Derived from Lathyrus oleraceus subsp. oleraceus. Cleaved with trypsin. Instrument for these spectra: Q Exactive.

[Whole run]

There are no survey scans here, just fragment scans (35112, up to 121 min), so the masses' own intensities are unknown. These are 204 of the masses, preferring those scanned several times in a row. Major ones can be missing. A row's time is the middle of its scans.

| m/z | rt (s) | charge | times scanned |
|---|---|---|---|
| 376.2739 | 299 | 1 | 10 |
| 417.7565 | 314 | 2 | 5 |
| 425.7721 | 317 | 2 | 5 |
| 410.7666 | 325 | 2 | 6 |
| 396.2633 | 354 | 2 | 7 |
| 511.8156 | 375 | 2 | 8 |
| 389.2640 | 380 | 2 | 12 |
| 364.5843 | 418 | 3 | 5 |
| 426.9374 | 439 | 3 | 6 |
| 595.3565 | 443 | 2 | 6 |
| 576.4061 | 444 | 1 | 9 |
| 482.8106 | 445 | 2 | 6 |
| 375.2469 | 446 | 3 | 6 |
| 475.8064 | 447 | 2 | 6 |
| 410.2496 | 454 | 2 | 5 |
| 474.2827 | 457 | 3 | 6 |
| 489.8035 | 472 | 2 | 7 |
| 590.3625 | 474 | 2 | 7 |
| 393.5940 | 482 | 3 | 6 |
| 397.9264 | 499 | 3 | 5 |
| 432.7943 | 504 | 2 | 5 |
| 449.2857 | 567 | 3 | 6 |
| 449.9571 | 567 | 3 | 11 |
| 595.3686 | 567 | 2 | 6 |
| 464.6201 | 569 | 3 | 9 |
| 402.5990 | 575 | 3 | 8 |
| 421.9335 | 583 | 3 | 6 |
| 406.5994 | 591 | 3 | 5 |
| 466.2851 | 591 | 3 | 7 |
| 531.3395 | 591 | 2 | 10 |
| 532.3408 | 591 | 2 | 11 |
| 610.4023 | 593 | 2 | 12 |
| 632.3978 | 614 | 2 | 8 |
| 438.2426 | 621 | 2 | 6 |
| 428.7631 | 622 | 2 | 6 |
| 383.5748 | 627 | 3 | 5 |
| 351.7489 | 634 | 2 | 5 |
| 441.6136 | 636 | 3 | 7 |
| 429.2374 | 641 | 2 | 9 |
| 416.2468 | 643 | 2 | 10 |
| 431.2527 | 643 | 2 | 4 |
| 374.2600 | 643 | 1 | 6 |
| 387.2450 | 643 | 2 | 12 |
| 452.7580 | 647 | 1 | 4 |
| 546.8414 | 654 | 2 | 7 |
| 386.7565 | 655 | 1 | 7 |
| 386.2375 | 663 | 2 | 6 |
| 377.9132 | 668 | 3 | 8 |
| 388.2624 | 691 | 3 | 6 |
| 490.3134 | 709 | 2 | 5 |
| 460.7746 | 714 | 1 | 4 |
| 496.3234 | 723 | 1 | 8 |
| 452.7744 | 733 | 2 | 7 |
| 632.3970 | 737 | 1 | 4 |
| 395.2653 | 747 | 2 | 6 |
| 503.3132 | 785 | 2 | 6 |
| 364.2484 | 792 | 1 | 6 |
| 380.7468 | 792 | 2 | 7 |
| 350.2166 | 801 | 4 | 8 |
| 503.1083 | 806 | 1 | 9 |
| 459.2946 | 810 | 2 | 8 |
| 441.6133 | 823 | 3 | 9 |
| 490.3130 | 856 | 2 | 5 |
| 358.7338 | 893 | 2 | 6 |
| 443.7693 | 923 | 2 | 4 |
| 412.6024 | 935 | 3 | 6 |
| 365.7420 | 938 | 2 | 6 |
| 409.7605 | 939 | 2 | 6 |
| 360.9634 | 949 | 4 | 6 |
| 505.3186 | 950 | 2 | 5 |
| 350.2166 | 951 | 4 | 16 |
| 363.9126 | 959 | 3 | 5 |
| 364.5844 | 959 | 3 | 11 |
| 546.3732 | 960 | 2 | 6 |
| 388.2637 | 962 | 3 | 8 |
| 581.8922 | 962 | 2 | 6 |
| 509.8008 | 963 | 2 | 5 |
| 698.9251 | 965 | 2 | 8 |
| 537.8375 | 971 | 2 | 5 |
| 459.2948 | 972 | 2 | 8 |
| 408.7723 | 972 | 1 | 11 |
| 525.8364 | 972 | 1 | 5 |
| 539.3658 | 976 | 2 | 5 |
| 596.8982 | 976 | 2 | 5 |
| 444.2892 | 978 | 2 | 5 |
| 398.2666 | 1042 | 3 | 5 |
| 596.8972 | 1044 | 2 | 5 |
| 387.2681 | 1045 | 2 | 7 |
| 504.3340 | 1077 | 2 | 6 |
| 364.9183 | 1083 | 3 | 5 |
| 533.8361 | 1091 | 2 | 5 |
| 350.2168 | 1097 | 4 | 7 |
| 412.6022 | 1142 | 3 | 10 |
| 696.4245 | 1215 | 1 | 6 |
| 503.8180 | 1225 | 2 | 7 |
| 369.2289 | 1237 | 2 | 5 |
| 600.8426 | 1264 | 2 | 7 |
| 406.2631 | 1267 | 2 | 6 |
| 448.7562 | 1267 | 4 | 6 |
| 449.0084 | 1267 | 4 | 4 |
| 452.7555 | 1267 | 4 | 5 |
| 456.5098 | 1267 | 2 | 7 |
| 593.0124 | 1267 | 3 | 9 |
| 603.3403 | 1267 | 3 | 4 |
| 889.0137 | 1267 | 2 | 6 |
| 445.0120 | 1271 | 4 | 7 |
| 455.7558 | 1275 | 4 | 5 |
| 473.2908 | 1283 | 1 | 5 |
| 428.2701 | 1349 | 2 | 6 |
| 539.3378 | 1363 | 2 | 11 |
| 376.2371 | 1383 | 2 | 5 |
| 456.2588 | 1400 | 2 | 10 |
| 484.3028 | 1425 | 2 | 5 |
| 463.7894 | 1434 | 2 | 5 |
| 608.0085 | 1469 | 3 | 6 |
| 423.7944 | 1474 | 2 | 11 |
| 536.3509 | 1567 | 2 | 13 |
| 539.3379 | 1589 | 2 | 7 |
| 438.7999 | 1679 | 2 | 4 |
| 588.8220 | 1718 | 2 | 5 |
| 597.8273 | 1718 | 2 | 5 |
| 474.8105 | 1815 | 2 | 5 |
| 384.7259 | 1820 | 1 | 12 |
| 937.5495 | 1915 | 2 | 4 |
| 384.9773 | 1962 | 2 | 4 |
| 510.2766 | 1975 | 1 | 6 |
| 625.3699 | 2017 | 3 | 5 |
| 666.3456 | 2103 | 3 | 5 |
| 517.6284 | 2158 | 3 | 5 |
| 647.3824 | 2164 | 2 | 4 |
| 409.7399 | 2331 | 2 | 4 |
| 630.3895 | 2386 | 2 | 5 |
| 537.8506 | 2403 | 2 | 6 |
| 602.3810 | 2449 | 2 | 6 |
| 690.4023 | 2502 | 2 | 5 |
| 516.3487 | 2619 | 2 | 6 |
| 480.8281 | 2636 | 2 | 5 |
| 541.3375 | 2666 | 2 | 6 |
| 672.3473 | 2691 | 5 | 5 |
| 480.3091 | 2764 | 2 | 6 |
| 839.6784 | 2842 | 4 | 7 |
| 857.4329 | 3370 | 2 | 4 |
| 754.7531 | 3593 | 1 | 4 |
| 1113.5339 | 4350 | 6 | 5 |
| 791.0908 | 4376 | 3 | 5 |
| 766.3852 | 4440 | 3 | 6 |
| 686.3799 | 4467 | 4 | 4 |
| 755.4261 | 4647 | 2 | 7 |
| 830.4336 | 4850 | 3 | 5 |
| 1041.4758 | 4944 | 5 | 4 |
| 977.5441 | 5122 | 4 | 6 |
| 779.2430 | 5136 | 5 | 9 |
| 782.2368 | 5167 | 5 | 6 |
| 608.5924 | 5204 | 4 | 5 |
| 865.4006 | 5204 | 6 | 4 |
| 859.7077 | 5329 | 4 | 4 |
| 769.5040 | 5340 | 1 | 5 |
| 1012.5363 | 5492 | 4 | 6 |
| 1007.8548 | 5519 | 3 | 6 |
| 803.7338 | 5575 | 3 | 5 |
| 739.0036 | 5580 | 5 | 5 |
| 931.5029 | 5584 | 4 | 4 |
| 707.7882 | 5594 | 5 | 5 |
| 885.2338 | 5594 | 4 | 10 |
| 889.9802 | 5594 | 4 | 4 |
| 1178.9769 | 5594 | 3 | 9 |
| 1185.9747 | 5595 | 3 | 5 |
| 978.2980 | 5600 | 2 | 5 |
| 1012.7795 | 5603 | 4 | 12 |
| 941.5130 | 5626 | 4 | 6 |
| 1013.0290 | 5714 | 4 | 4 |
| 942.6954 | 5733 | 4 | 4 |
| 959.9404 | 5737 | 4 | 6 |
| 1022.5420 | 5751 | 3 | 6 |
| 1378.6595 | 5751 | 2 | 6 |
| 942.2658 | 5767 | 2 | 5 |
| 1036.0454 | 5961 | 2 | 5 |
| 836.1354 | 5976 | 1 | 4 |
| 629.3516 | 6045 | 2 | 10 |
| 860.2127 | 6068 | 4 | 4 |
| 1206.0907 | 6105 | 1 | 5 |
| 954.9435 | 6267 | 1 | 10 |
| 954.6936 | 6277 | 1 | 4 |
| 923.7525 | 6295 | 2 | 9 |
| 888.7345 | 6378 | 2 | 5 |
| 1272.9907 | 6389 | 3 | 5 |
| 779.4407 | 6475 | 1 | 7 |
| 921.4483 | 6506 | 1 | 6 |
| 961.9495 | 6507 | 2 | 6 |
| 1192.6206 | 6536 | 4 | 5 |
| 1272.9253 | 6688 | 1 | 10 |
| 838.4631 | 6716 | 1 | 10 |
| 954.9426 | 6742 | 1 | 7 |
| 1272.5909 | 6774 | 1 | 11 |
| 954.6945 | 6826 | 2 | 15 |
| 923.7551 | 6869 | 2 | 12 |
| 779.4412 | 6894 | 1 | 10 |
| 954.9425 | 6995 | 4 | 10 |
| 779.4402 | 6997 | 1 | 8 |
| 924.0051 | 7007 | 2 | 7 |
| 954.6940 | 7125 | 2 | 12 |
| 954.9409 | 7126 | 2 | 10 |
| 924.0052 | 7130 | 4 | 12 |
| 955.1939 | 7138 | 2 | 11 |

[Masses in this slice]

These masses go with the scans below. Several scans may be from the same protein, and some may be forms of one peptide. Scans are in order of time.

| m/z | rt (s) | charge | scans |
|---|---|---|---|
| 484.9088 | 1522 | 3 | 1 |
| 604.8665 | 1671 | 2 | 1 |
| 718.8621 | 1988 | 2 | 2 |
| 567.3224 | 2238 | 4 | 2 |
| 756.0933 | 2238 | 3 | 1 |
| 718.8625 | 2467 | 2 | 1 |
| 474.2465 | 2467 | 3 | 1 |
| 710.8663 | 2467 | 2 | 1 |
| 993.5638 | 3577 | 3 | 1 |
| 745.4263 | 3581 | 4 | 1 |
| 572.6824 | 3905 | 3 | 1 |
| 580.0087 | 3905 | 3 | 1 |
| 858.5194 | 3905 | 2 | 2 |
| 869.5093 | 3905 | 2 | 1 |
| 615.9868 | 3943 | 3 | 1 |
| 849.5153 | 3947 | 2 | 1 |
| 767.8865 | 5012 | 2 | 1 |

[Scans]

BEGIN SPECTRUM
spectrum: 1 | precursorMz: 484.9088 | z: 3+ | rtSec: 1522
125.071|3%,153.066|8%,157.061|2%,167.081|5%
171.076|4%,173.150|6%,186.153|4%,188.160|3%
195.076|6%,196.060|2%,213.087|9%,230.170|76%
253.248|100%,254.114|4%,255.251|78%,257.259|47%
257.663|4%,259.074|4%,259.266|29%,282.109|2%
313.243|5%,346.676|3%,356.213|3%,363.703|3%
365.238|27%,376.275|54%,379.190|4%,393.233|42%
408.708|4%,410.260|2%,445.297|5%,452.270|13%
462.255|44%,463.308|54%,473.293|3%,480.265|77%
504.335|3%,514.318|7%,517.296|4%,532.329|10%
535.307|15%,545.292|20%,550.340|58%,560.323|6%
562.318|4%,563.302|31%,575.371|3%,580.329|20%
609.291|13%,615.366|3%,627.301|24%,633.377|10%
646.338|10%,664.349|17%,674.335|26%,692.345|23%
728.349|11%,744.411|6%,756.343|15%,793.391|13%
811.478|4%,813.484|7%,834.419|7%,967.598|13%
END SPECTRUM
Labelled peaks: y1 +K(tmt) 376.275, y2 +S 463.308, y3 +S 550.340, b1 +(tmt)-Y 393.233, b2 +S 480.265, b3 +M(ox) 627.301, b4 +E 756.343, y2-H2O 445.297, y3-H2O 532.329, y4-CH4SO 633.377, b2-H2O 462.255, b3-CH4SO 563.302, b3-H2O 609.291, b4-CH4SO 692.345, a1 365.238, a2 452.270, a4 728.349, whole tag 230.170
ID: (tmt)-YSM(ox)EM(ox)SSK(tmt)
Probability: 0.99
Next best: none
From: Seed linoleate 9S-lipoxygenase-3 (LOX1.3, P09918)

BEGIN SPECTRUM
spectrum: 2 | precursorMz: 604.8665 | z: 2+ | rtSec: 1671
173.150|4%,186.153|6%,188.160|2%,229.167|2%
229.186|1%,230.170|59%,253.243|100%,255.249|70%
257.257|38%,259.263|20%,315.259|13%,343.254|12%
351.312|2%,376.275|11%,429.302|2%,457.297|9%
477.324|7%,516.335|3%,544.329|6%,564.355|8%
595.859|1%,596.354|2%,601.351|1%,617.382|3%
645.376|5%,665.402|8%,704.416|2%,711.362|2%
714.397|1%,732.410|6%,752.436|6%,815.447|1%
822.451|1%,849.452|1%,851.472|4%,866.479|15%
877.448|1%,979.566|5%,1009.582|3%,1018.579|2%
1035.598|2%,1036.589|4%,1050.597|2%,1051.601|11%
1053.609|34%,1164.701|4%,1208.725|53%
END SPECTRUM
Labelled peaks: y1 +K(tmt) 376.275, y2 +T 477.324, y3 +S 564.355, y4 +T 665.402, y5 +S 752.436, y6 +N 866.479, b1 +(tmt)-I 343.254, b2 +N 457.297, b3 +S 544.329, b4 +T 645.376, b5 +S 732.410, y6-NH3 849.452, b5-H2O 714.397, b6-H2O 815.447, a1 315.259, a2 429.302, a3 516.335, a4 617.382, a5 704.416, precursor-H2O++ 595.859, precursor-NH3++ 596.354, precursor 1208.725, whole tag 230.170
ID: (tmt)-INSTSTK(tmt)
Probability: 0.99
Next best: none
From: Seed linoleate 9S-lipoxygenase-3 (LOX1.3, P09918)

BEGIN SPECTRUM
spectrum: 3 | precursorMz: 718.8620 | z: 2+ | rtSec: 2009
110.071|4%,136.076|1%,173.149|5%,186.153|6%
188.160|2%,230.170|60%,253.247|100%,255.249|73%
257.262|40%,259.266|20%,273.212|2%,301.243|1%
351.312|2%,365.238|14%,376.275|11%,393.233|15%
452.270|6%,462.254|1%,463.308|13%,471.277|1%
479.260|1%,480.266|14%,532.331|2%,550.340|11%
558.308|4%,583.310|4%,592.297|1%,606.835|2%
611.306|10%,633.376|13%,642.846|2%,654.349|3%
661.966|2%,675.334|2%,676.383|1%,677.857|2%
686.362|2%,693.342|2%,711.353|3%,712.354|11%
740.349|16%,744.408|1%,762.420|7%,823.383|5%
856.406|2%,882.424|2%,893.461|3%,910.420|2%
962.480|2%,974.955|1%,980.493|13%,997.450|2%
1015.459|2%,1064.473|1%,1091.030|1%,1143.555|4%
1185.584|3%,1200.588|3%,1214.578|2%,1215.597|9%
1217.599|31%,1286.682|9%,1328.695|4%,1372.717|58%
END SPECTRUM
Against scan 1, this peptide measures about 16.00 Da lighter. Recurring here: scan 1's b1, b2, y1, y2 and y3. Shifted by that mass: that scan's b3 to 611.306, b4 to 740.349.
Labelled peaks: y1 +K(tmt) 376.275, y2 +S 463.308, y3 +S 550.340, b1 +(tmt)-Y 393.233, b2 +S 480.266, b3 +M 611.306, b4 +E 740.349, y3-H2O 532.331, y4-CH4SO 633.376, y5-CH4SO 762.420, y6-CH4SO 893.461, y7-CH4SO 980.493, b2-H2O 462.254, b5-CH4SO 823.383, b6-CH4SO 910.420, b7-CH4SO 997.450, a1 365.238, a2 452.270, a3 583.310, a4 712.354, immonium Y 136.076, whole tag 230.170
ID: (tmt)-YSMEM(ox)SSK(tmt)
Probability: 0.99
Next best: none
From: Seed linoleate 9S-lipoxygenase-3 (LOX1.3, P09918)

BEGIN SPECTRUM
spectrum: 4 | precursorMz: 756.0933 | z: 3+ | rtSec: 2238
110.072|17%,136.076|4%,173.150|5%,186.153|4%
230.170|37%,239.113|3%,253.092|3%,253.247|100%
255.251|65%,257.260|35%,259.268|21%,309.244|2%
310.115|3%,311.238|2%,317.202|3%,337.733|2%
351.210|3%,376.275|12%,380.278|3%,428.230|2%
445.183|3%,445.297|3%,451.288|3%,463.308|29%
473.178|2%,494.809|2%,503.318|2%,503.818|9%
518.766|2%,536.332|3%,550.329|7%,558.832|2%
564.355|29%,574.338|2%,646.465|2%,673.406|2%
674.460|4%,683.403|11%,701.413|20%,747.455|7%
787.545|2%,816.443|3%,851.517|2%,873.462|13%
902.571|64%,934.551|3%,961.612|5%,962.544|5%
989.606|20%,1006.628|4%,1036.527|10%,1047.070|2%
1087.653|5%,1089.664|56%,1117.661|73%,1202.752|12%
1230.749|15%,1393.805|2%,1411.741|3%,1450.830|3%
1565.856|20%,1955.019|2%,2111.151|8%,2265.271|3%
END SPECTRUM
Labelled peaks: y1 +K(tmt) 376.275, y2 +S 463.308, y3 +T 564.355, y4 +H 701.413, y4++ 351.210, y5 +D 816.443, y6 +G 873.462, y7 +Y 1036.527, y7++ 518.766, b1 +(tmt)-S 317.202, b2 +K(tmt) 674.460, b2++ 337.733, b3 +L 787.545, b4 +D 902.571, b5 +S 989.606, b6 +Q 1117.661, b7 +I 1230.749, b8 +Y 1393.805, b9 +G 1450.830, b10 +D 1565.856, y2-H2O 445.297, y4-H2O 683.403, y6-H2O++ 428.230, b6-H2O++ 550.329, a2 646.465, a5 961.612, a6 1089.664, a7 1202.752, int(HT) 239.113, int(DH) 253.092, int(GDH) 310.115, int(YGDH) 473.178, int(K(tmt)LDS) 673.406, immonium H 110.072, immonium Y 136.076, whole tag 230.170
ID: (tmt)-SK(tmt)LDSQIYGDHTSK(tmt)
Probability: 0.99
Next best: none
From: Seed linoleate 9S-lipoxygenase-3 (LOX1.3, P09918)

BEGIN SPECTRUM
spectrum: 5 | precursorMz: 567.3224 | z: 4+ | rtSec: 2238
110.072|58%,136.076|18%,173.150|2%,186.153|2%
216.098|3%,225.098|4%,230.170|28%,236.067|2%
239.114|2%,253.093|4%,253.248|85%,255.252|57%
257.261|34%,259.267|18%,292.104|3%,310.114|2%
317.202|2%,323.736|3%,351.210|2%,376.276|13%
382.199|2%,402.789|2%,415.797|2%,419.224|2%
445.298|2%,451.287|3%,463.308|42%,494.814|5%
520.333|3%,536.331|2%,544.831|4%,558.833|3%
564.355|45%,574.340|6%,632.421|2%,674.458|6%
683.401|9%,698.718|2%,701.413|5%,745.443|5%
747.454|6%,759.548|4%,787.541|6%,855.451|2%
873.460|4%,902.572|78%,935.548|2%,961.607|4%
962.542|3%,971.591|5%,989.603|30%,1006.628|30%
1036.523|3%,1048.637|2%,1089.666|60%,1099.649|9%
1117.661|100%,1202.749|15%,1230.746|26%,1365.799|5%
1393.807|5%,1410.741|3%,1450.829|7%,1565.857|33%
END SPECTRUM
Same neutral mass as scan 4, in a different charge state and at about the same time. Recurring here: scan 4's b10, y1, y2, y3, y4, y4++, y6 and y7.
Labelled peaks: y1 +K(tmt) 376.276, y2 +S 463.308, y3 +T 564.355, y4 +H 701.413, y4++ 351.210, y6 +GD 873.460, y7 +Y 1036.523, b1 +(tmt)-S 317.202, b2 +K(tmt) 674.458, b3 +L 787.541, b4 +D 902.572, b5 +S 989.603, b6 +Q 1117.661, b7 +I 1230.746, b8 +Y 1393.807, b9 +G 1450.829, b10 +D 1565.857, y2-H2O 445.298, y4-H2O 683.401, y6-H2O 855.451, b5-H2O 971.591, b6-H2O 1099.649, a3 759.548, a5 961.607, a6 1089.666, a7 1202.749, int(SQ) 216.098, int(DH-CO) 225.098, int(HT) 239.114, int(DH) 253.093, int(GDH) 310.114, immonium H 110.072, immonium Y 136.076, whole tag 230.170
ID: (tmt)-SK(tmt)LDSQIYGDHTSK(tmt)
Probability: 0.99
Next best: none
From: Seed linoleate 9S-lipoxygenase-3 (LOX1.3, P09918)

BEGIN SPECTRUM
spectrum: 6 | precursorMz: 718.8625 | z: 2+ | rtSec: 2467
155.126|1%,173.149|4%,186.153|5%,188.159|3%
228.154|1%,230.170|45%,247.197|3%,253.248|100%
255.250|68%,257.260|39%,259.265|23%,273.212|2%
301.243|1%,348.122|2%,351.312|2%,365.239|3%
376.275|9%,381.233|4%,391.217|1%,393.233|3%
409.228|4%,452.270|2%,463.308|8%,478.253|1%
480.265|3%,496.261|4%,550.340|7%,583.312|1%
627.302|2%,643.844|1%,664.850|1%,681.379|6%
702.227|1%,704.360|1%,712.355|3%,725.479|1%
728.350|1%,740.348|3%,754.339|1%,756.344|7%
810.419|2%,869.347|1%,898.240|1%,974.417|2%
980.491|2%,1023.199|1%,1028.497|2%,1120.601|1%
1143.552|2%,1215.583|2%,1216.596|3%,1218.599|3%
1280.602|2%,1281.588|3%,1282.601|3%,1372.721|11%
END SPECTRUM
The same precursor as scan 3, but 8 min later. A modification may sit on another residue here, which would move the fragments between the two sites. The peaks in common include that scan's b1, b2, y1, y2 and y3.
Labelled peaks: y1 +K(tmt) 376.275, y2 +S 463.308, y3 +S 550.340, y4 +M 681.379, y5 +E 810.419, b1 +(tmt)-Y 393.233, b2 +S 480.265, b3 +M(ox) 627.302, b4 +E 756.344, b6 +MS 974.417, y7-CH4SO 980.491, a1 365.239, a2 452.270, a4 728.350, whole tag 230.170
ID: (tmt)-YSM(ox)EMSSK(tmt)
Probability: 0.90
Next best: none
From: Seed linoleate 9S-lipoxygenase-3 (LOX1.3, P09918)

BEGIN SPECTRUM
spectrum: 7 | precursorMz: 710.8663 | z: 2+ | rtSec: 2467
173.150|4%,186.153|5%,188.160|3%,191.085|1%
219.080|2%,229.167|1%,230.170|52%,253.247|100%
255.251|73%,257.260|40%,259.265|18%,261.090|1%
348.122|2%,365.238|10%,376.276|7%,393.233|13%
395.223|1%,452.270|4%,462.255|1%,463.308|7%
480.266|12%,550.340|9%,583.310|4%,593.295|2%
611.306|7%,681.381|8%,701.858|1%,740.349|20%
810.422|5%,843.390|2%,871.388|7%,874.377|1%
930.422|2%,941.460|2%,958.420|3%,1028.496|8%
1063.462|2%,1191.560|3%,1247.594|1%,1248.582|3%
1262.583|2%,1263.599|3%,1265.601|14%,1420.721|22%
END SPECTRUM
Against scan 3, the neutral mass is about 15.99 Da lighter. The peaks in common include scan 3's b1, b2, b3, b4, y1, y2 and y3.
Labelled peaks: y1 +K(tmt) 376.276, y2 +S 463.308, y3 +S 550.340, y4 +M 681.381, y5 +E 810.422, y6 +M 941.460, y7 +S 1028.496, b1 +(tmt)-Y 393.233, b2 +S 480.266, b3 +M 611.306, b4 +E 740.349, b5 +M 871.388, b6 +S 958.420, b2-H2O 462.255, b3-H2O 593.295, a1 365.238, a2 452.270, a3 583.310, a5 843.390, a6 930.422, precursor-H2O++ 701.858, precursor 1420.721, int(SME) 348.122, whole tag 230.170
ID: (tmt)-YSMEMSSK(tmt)
Probability: 0.99
Next best: none
From: Seed linoleate 9S-lipoxygenase-3 (LOX1.3, P09918)

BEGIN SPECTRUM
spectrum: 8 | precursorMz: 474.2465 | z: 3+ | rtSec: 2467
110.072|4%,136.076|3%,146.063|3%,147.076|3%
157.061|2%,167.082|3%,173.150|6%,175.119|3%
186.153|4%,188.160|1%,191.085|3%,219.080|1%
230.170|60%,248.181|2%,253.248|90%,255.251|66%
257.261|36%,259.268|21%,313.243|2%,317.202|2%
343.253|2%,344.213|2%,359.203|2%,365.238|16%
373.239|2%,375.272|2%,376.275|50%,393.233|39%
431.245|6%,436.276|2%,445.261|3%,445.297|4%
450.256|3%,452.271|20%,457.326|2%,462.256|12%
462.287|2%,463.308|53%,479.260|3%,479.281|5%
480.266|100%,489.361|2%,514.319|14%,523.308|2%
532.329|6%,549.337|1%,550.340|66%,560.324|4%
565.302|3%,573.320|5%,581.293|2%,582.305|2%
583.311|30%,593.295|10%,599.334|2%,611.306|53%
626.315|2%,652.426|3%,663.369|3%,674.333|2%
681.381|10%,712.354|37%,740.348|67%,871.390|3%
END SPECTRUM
Same neutral mass as scan 7, in a different charge state and at about the same time. The peaks in common include that scan's b2, b3, b4, b5, y1, y2, y3 and y4.
Labelled peaks: y1 +K(tmt) 376.275, y2 +S 463.308, y3 +S 550.340, y4 +M 681.381, b1 +(tmt)-Y 393.233, b2 +S 480.266, b3 +M 611.306, b4 +E 740.348, b5 +M 871.390, y2-H2O 445.297, y3-H2O 532.329, y4-H2O 663.369, b2-H2O 462.256, b3-H2O 593.295, a1 365.238, a2 452.271, a3 583.311, a4 712.354, int(SM-CO) 191.085, int(SM) 219.080, immonium Y 136.076, whole tag 230.170
ID: (tmt)-YSMEMSSK(tmt)
Probability: 0.99
Next best: none
From: Seed linoleate 9S-lipoxygenase-3 (LOX1.3, P09918)

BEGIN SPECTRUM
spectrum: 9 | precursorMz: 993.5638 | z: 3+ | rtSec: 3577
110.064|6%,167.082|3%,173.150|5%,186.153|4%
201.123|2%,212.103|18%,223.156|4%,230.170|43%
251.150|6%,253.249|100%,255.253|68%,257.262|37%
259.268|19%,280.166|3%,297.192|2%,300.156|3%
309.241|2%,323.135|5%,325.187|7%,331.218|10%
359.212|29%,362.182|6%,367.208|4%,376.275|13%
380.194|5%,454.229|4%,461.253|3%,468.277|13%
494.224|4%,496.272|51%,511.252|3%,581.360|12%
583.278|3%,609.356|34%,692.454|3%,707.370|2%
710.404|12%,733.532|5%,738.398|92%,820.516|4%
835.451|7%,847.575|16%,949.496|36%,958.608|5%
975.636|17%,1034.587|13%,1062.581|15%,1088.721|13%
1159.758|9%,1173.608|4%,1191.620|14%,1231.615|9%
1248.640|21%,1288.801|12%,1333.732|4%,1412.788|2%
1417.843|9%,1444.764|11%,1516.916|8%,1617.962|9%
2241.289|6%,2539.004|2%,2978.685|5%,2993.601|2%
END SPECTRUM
Labelled peaks: y1 +K(tmt) 376.275, y2 +K(tmt) 733.532, y3 +N 847.575, y4 +Q 975.636, y5 +I 1088.721, y6 +A 1159.758, y7 +E 1288.801, y8 +E 1417.843, y9 +V 1516.916, y10 +T 1617.962, y16 2241.289, b1 +(tmt)-E 359.212, b2 +H 496.272, b3 +L 609.356, b4 +E 738.398, b5 +P 835.451, b6 +N 949.496, b7 +L 1062.581, b8 +E 1191.620, b9 +G 1248.640, y4-NH3 958.608, b8-H2O 1173.608, b9-NH3 1231.615, b11-H2O 1444.764, a1 331.218, a2 468.277, a3 581.360, a4 710.404, a7 1034.587, precursor 2978.685, int(TV) 201.123, int(PN) 212.103, int(HL-CO) 223.156, int(HL) 251.150, int(LEG) 300.156, int(PNL) 325.187, int(HLE-H2O) 362.182, int(HLE) 380.194, int(LEPN) 454.229, int(PNLEG) 511.252, whole tag 230.170
ID: (tmt)-EHLEPNLEGLTVEEAIQNK(tmt)K(tmt)
Probability: 0.99
Next best: none
From: Seed linoleate 9S-lipoxygenase-3 (LOX1.3, P09918)

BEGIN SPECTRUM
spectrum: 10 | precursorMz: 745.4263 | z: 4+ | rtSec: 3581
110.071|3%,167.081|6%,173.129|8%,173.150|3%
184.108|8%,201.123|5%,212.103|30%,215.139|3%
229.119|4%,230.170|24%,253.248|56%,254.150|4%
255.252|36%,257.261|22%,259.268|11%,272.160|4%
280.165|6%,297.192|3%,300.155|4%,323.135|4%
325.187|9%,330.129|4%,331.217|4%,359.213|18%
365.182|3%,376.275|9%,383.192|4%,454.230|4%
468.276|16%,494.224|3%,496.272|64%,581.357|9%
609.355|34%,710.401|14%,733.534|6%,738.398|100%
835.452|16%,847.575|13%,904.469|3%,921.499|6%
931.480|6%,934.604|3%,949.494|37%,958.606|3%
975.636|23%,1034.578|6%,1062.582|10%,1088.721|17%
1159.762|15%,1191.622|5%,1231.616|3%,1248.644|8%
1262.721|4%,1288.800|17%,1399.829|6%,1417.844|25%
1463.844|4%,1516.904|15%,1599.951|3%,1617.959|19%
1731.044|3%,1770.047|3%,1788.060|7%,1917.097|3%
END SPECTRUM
The same neutral mass as scan 9, in a different charge state and at about the same time. The peaks in common include that scan's y3, y4, y5, y6, y7, y8, y9 and y10.
Labelled peaks: y1 +K(tmt) 376.275, y2 +K(tmt) 733.534, y3 +N 847.575, y4 +Q 975.636, y5 +I 1088.721, y6 +A 1159.762, y7 +E 1288.800, y8 +E 1417.844, y9 +V 1516.904, y10 +T 1617.959, y11 +L 1731.044, y12 +G 1788.060, y13 +E 1917.097, b1 +(tmt)-E 359.213, b2 +H 496.272, b3 +L 609.355, b4 +E 738.398, b5 +P 835.452, b6 +N 949.494, b7 +L 1062.582, b8 +E 1191.622, b9 +G 1248.644, y4-NH3 958.606, y8-H2O 1399.829, y10-H2O 1599.951, y12-H2O 1770.047, b6-H2O 931.480, b9-NH3 1231.616, a1 331.217, a2 468.276, a3 581.357, a4 710.401, a6 921.499, a7 1034.578, int(TV-CO) 173.129, int(PN-CO) 184.108, int(TV) 201.123, int(PN) 212.103, int(LT) 215.139, int(VE) 229.119, int(GLT-H2O) 254.150, int(GLT) 272.160, int(LEG) 300.155, int(PNL) 325.187, int(EEA) 330.129, int(LEPN) 454.230, immonium H 110.071, whole tag 230.170
ID: (tmt)-EHLEPNLEGLTVEEAIQNK(tmt)K(tmt)
Probability: 0.99
Next best: none
From: Seed linoleate 9S-lipoxygenase-3 (LOX1.3, P09918)

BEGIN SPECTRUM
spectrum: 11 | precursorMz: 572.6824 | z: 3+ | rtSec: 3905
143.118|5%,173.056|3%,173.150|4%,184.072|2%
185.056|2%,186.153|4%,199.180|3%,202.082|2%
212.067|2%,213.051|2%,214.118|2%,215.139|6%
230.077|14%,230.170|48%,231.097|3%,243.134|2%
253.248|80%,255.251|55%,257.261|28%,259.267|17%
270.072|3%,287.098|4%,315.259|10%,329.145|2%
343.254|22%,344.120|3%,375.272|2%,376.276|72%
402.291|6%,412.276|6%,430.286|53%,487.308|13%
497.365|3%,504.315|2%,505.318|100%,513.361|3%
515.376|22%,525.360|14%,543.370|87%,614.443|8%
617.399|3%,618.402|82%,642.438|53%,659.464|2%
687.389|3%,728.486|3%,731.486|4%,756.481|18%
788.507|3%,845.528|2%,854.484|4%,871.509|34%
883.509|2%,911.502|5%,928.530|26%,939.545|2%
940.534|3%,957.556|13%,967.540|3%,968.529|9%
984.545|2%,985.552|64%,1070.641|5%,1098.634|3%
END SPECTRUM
Labelled peaks: y1 +K(tmt) 376.276, y2 +E 505.318, y3 +I 618.402, y4 +I 731.486, y5 +G 788.507, y6 +G 845.528, y11++ 687.389, b1 +(tmt)-L 343.254, b2 +S 430.286, b3 +L 543.370, b4 +V 642.438, b5 +N 756.481, b6 +D 871.509, b7 +G 928.530, b8 +G 985.552, b9 +I 1098.634, y2-H2O 487.308, b2-H2O 412.276, b3-H2O 525.360, b6-NH3 854.484, b7-NH3 911.502, b8-H2O 967.540, b8-NH3 968.529, a1 315.259, a2 402.291, a3 515.376, a4 614.443, a5 728.486, a8 957.556, a9 1070.641, int(DG) 173.056, int(ND-CO) 202.082, int(VN) 214.118, int(IE-CO) 215.139, int(ND) 230.077, int(IE) 243.134, int(NDG) 287.098, int(VND) 329.145, int(NDGG) 344.120, whole tag 230.170
ID: (tmt)-LSLVNDGGIIEK(tmt)
Probability: 0.99
Next best: none
From: Seed linoleate 9S-lipoxygenase-3 (LOX1.3, P09918)

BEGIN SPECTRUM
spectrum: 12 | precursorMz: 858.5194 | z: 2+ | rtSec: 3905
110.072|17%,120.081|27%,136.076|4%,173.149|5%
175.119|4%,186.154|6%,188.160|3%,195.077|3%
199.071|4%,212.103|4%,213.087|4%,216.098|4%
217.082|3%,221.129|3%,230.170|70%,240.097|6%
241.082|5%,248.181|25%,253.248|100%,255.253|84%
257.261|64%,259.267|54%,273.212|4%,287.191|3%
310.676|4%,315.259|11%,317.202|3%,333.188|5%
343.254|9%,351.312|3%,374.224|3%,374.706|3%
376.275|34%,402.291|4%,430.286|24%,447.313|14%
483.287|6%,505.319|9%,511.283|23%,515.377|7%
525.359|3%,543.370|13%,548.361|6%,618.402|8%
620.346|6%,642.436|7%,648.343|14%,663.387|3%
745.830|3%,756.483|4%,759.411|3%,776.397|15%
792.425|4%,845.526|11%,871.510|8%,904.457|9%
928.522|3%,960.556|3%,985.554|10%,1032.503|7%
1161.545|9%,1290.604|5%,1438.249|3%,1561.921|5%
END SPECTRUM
The same neutral mass as scan 11, at another charge and at about the same time. The peaks in common include scan 11's b5, b6, b7, b8, y1, y2, y3 and y6.
Labelled peaks: y1 +K(tmt) 376.275, y2 +E 505.319, y3 +I 618.402, y6 +GGI 845.526, y7 +D 960.556, b1 +(tmt)-L 343.254, b2 +S 430.286, b3 +L 543.370, b4 +V 642.436, b5 +N 756.483, b6 +D 871.510, b7 +G 928.522, b8 +G 985.554, b3-H2O 525.359, a1 315.259, a2 402.291, a3 515.377, whole tag 230.170
ID: (tmt)-LSLVNDGGIIEK(tmt)
Probability: 0.99
Next best: none
From: Seed linoleate 9S-lipoxygenase-3 (LOX1.3, P09918)

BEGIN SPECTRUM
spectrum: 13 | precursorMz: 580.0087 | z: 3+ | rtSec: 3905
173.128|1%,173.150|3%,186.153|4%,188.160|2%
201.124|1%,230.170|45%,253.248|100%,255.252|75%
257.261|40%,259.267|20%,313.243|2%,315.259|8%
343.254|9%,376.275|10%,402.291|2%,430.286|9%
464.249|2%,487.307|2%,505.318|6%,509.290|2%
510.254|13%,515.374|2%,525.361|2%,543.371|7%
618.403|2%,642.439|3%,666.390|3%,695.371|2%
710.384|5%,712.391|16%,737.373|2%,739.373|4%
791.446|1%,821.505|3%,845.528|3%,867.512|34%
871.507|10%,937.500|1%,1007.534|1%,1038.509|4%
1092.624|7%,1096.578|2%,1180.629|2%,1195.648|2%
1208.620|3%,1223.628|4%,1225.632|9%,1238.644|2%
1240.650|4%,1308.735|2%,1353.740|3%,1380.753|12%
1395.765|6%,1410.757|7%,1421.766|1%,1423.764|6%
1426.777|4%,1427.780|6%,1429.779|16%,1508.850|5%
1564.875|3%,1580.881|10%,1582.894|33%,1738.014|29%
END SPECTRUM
Labelled peaks: y1 +K(tmt) 376.275, y2 +E 505.318, y3 +I 618.403, y6 +GGI 845.528, y8 +ND(na) 1096.578, y9 +V 1195.648, y10 +L 1308.735, y11 +S 1395.765, b1 +(tmt)-L 343.254, b2 +S 430.286, b3 +L 543.371, b4 +V 642.439, b8 1007.534, y2-H2O 487.307, b3-H2O 525.361, a1 315.259, a2 402.291, a3 515.374, precursor 1738.014, whole tag 230.170
ID: (tmt)-LSLVNDGGIIEK(tmt) and a sodium ion in place of a proton (+21.982 Da), position not fixed by the fragments
Probability: 0.40
Next best: something else - 0.60
From: Seed linoleate 9S-lipoxygenase-3 (LOX1.3, P09918), if the peptide is right

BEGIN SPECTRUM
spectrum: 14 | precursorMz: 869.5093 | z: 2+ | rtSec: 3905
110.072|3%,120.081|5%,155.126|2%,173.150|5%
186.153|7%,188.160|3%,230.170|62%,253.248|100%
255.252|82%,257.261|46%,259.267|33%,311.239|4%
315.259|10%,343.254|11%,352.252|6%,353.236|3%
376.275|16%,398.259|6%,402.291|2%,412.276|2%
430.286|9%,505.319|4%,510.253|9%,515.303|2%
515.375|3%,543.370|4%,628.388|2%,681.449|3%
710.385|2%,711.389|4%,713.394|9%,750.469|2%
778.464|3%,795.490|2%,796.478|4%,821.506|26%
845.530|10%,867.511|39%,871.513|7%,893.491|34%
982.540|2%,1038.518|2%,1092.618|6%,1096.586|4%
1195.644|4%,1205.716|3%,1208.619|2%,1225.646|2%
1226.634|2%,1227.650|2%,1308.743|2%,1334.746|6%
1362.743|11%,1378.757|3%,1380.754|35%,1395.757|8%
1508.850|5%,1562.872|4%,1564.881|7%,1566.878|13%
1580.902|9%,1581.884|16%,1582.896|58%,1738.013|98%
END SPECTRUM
Relative to scan 11, this peptide measures about 21.98 Da heavier. The peaks in common include scan 11's b1, b2, b3, y1, y2 and y6. Shifted by that mass: that scan's b6 to 893.491.
Labelled peaks: y1 +K(tmt) 376.275, y2 +E 505.319, y6 845.530, y7 +D(na) 982.540, y8 +N 1096.586, y9 +V 1195.644, y10 +L 1308.743, y11 +S 1395.757, b1 +(tmt)-L 343.254, b2 +S 430.286, b3 +L 543.370, b6 +VND(na) 893.491, b11 1362.743, b2-H2O 412.276, a1 315.259, a2 402.291, a3 515.375, a11 1334.746, precursor 1738.013, whole tag 230.170
ID: (tmt)-LSLVNDGGIIEK(tmt) + a sodium ion in place of a proton (+21.982 Da) (site open)
Probability: 0.90
Next best: none
From: Seed linoleate 9S-lipoxygenase-3 (LOX1.3, P09918)

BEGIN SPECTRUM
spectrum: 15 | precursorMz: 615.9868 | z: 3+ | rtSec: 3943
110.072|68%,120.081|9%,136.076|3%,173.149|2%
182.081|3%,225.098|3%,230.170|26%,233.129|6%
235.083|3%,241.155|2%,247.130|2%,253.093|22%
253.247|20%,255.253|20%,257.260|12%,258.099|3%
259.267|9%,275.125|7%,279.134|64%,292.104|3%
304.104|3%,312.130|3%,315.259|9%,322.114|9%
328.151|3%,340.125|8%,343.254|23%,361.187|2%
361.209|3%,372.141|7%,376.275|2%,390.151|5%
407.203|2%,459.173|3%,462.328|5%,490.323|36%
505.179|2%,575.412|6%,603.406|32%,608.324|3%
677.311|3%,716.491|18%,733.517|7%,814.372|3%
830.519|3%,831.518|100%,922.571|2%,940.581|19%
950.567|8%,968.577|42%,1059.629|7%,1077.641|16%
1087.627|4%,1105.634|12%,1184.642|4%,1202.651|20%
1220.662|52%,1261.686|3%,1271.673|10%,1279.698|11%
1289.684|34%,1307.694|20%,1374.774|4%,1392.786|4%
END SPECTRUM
Labelled peaks: y1 +Y 182.081, y2 +P 279.134, b1 +(tmt)-L 343.254, b2 +F 490.323, b3 +L 603.406, b4 +L 716.491, b5 +D 831.518, b6 +H 968.577, b7 +H 1105.634, b8 +D 1220.662, b9 +S 1307.694, y6-CH4SO 677.311, y7-CH4SO 814.372, b6-H2O 950.567, b7-H2O 1087.627, b8-H2O 1202.651, b9-H2O 1289.684, a1 315.259, a2 462.328, a3 575.412, a6 940.581, a7 1077.641, a9 1279.698, int(DH-CO) 225.098, int(HH-CO) 247.130, int(DH) 253.093, int(HH) 275.125, int(HDS-H2O) 322.114, int(HDS) 340.125, int(DHH) 390.151, int(DHHD) 505.179, immonium H 110.072, immonium F 120.081, immonium Y 136.076, whole tag 230.170
ID: (tmt)-LFLLDHHDSIM(ox)PY
Probability: 0.95
Next best: (tmt)-LFILDHHDSLM(ox)PY - 0.05
From: Seed linoleate 9S-lipoxygenase-3 (LOX1.3, P09918)

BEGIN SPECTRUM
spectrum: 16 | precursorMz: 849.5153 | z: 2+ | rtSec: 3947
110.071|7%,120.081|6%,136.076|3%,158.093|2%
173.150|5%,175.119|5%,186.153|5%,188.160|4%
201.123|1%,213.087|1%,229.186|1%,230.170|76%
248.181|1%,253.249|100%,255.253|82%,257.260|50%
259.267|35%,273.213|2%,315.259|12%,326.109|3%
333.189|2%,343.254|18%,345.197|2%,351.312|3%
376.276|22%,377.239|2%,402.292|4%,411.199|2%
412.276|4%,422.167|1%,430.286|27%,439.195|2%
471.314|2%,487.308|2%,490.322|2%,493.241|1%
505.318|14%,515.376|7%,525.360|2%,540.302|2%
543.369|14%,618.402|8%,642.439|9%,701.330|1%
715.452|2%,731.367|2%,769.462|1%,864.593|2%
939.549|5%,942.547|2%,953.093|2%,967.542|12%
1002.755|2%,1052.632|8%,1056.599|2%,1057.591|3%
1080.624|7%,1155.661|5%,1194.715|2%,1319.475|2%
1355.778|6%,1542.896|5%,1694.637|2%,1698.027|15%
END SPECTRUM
Relative to scan 12, this peptide measures about 18.01 Da lighter. Shared peaks include scan 12's b1, b2, b3, b4, y1, y2 and y3. Moved by the same mass: scan 12's b8 to 967.542, y7 to 942.547.
Labelled peaks: y1 +K(tmt) 376.276, y2 +E 505.318, y3 +I 618.402, y7 942.547, y9 +VN 1155.661, y11 +SL 1355.778, b1 +(tmt)-L 343.254, b2 +S 430.286, b3 +L 543.369, b4 +V 642.439, b8 967.542, b9 +I 1080.624, y2-H2O 487.308, b2-H2O 412.276, b3-H2O 525.360, a1 315.259, a2 402.292, a3 515.376, a8 939.549, a9 1052.632, precursor 1698.027, int(ND(-h2o)GG) 326.109, whole tag 230.170
ID: (tmt)-LSLVND(-h2o)GGIIEK(tmt)
Probability: 0.85
Next best: something else - 0.15
From: Seed linoleate 9S-lipoxygenase-3 (LOX1.3, P09918)

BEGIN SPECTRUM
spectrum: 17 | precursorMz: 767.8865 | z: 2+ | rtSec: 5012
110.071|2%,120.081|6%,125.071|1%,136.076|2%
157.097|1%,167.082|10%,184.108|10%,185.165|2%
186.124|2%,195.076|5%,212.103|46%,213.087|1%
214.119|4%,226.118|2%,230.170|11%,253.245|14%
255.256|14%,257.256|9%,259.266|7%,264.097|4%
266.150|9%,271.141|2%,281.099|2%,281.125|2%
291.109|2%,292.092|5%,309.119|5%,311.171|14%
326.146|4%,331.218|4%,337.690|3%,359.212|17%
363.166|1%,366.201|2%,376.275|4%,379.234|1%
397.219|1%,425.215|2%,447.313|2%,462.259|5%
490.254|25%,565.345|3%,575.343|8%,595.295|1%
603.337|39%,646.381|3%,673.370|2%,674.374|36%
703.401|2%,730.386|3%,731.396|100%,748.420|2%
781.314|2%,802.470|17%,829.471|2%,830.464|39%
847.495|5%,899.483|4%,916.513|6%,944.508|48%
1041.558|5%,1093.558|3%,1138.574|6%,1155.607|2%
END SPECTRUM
Labelled peaks: y2 +IC[+45.9877] 281.099, b1 +[+229.1629]-E 359.212, b2 +M 490.254, b3 +L 603.337, b4 +A 674.374, b5 +G 731.396, b6 +V 830.464, b7 +N 944.508, b8 +P 1041.558, b9 +N 1155.607, b9-NH3 1138.574, a1 331.218, a2 462.259, a3 575.343, a4 646.381, a5 703.401, a6 802.470, a7 916.513, int(GV) 157.097, int(NP-CO) 184.108, int(VN-CO) 186.124, int(NP) 212.103, int(VN) 214.119, int(GVN) 271.141, int(VNP) 311.171, int(NPN) 326.146, int(VNPN) 425.215, whole tag 230.170
ID: [+229.1629]-EMLAGVNPNVIC[+45.9877]
Probability: 0.90
Next best: none
From: Seed linoleate 9S-lipoxygenase-3 (LOX1.3, P09918)

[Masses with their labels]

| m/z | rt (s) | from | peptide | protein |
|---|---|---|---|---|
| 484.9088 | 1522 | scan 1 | (tmt)-YSM(ox)EM(ox)SSK(tmt) | LOX1.3 |
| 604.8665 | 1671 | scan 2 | (tmt)-INSTSTK(tmt) | LOX1.3 |
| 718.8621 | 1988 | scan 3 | (tmt)-YSMEM(ox)SSK(tmt) | LOX1.3 |
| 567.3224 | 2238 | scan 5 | (tmt)-SK(tmt)LDSQIYGDHTSK(tmt) | LOX1.3 |
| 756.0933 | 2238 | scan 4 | (tmt)-SK(tmt)LDSQIYGDHTSK(tmt) | LOX1.3 |
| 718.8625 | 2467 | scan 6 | (tmt)-YSM(ox)EMSSK(tmt) | LOX1.3 |
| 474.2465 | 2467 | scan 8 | (tmt)-YSMEMSSK(tmt) | LOX1.3 |
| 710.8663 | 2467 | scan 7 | (tmt)-YSMEMSSK(tmt) | LOX1.3 |
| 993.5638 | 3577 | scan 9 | (tmt)-EHLEPNLEGLTVEEAIQNK(tmt)K(tmt) | LOX1.3 |
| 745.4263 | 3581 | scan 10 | (tmt)-EHLEPNLEGLTVEEAIQNK(tmt)K(tmt) | LOX1.3 |
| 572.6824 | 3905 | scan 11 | (tmt)-LSLVNDGGIIEK(tmt) | LOX1.3 |
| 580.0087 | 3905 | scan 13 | (tmt)-LSLVNDGGIIEK(tmt), carrying a sodium ion in place of a proton (+21.982 Da) at an undetermined site (only a guess) | LOX1.3, if the peptide is right |
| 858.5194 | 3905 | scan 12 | (tmt)-LSLVNDGGIIEK(tmt) | LOX1.3 |
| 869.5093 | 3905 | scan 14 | (tmt)-LSLVNDGGIIEK(tmt), carrying a sodium ion in place of a proton (+21.982 Da) at an undetermined site | LOX1.3 |
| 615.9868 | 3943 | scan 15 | (tmt)-LFLLDHHDSIM(ox)PY | LOX1.3 |
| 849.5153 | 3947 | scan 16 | (tmt)-LSLVND(-h2o)GGIIEK(tmt) | LOX1.3 |
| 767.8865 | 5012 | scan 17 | [+229.1629]-EMLAGVNPNVIC[+45.9877] | LOX1.3 |

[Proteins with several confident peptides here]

- Scans 1, 2, 3, 4, 5, 6, 7, 8, 9, 10, 11, 12, 14, 15, 16 and 17: 7 peptides of Seed linoleate 9S-lipoxygenase-3 (LOX1.3, P09918). These scans cover residues 371-382, 391-404, 408-440, 444-450, 567-578 and 585-592 of its 861 residues. Scan 13 may belong here too.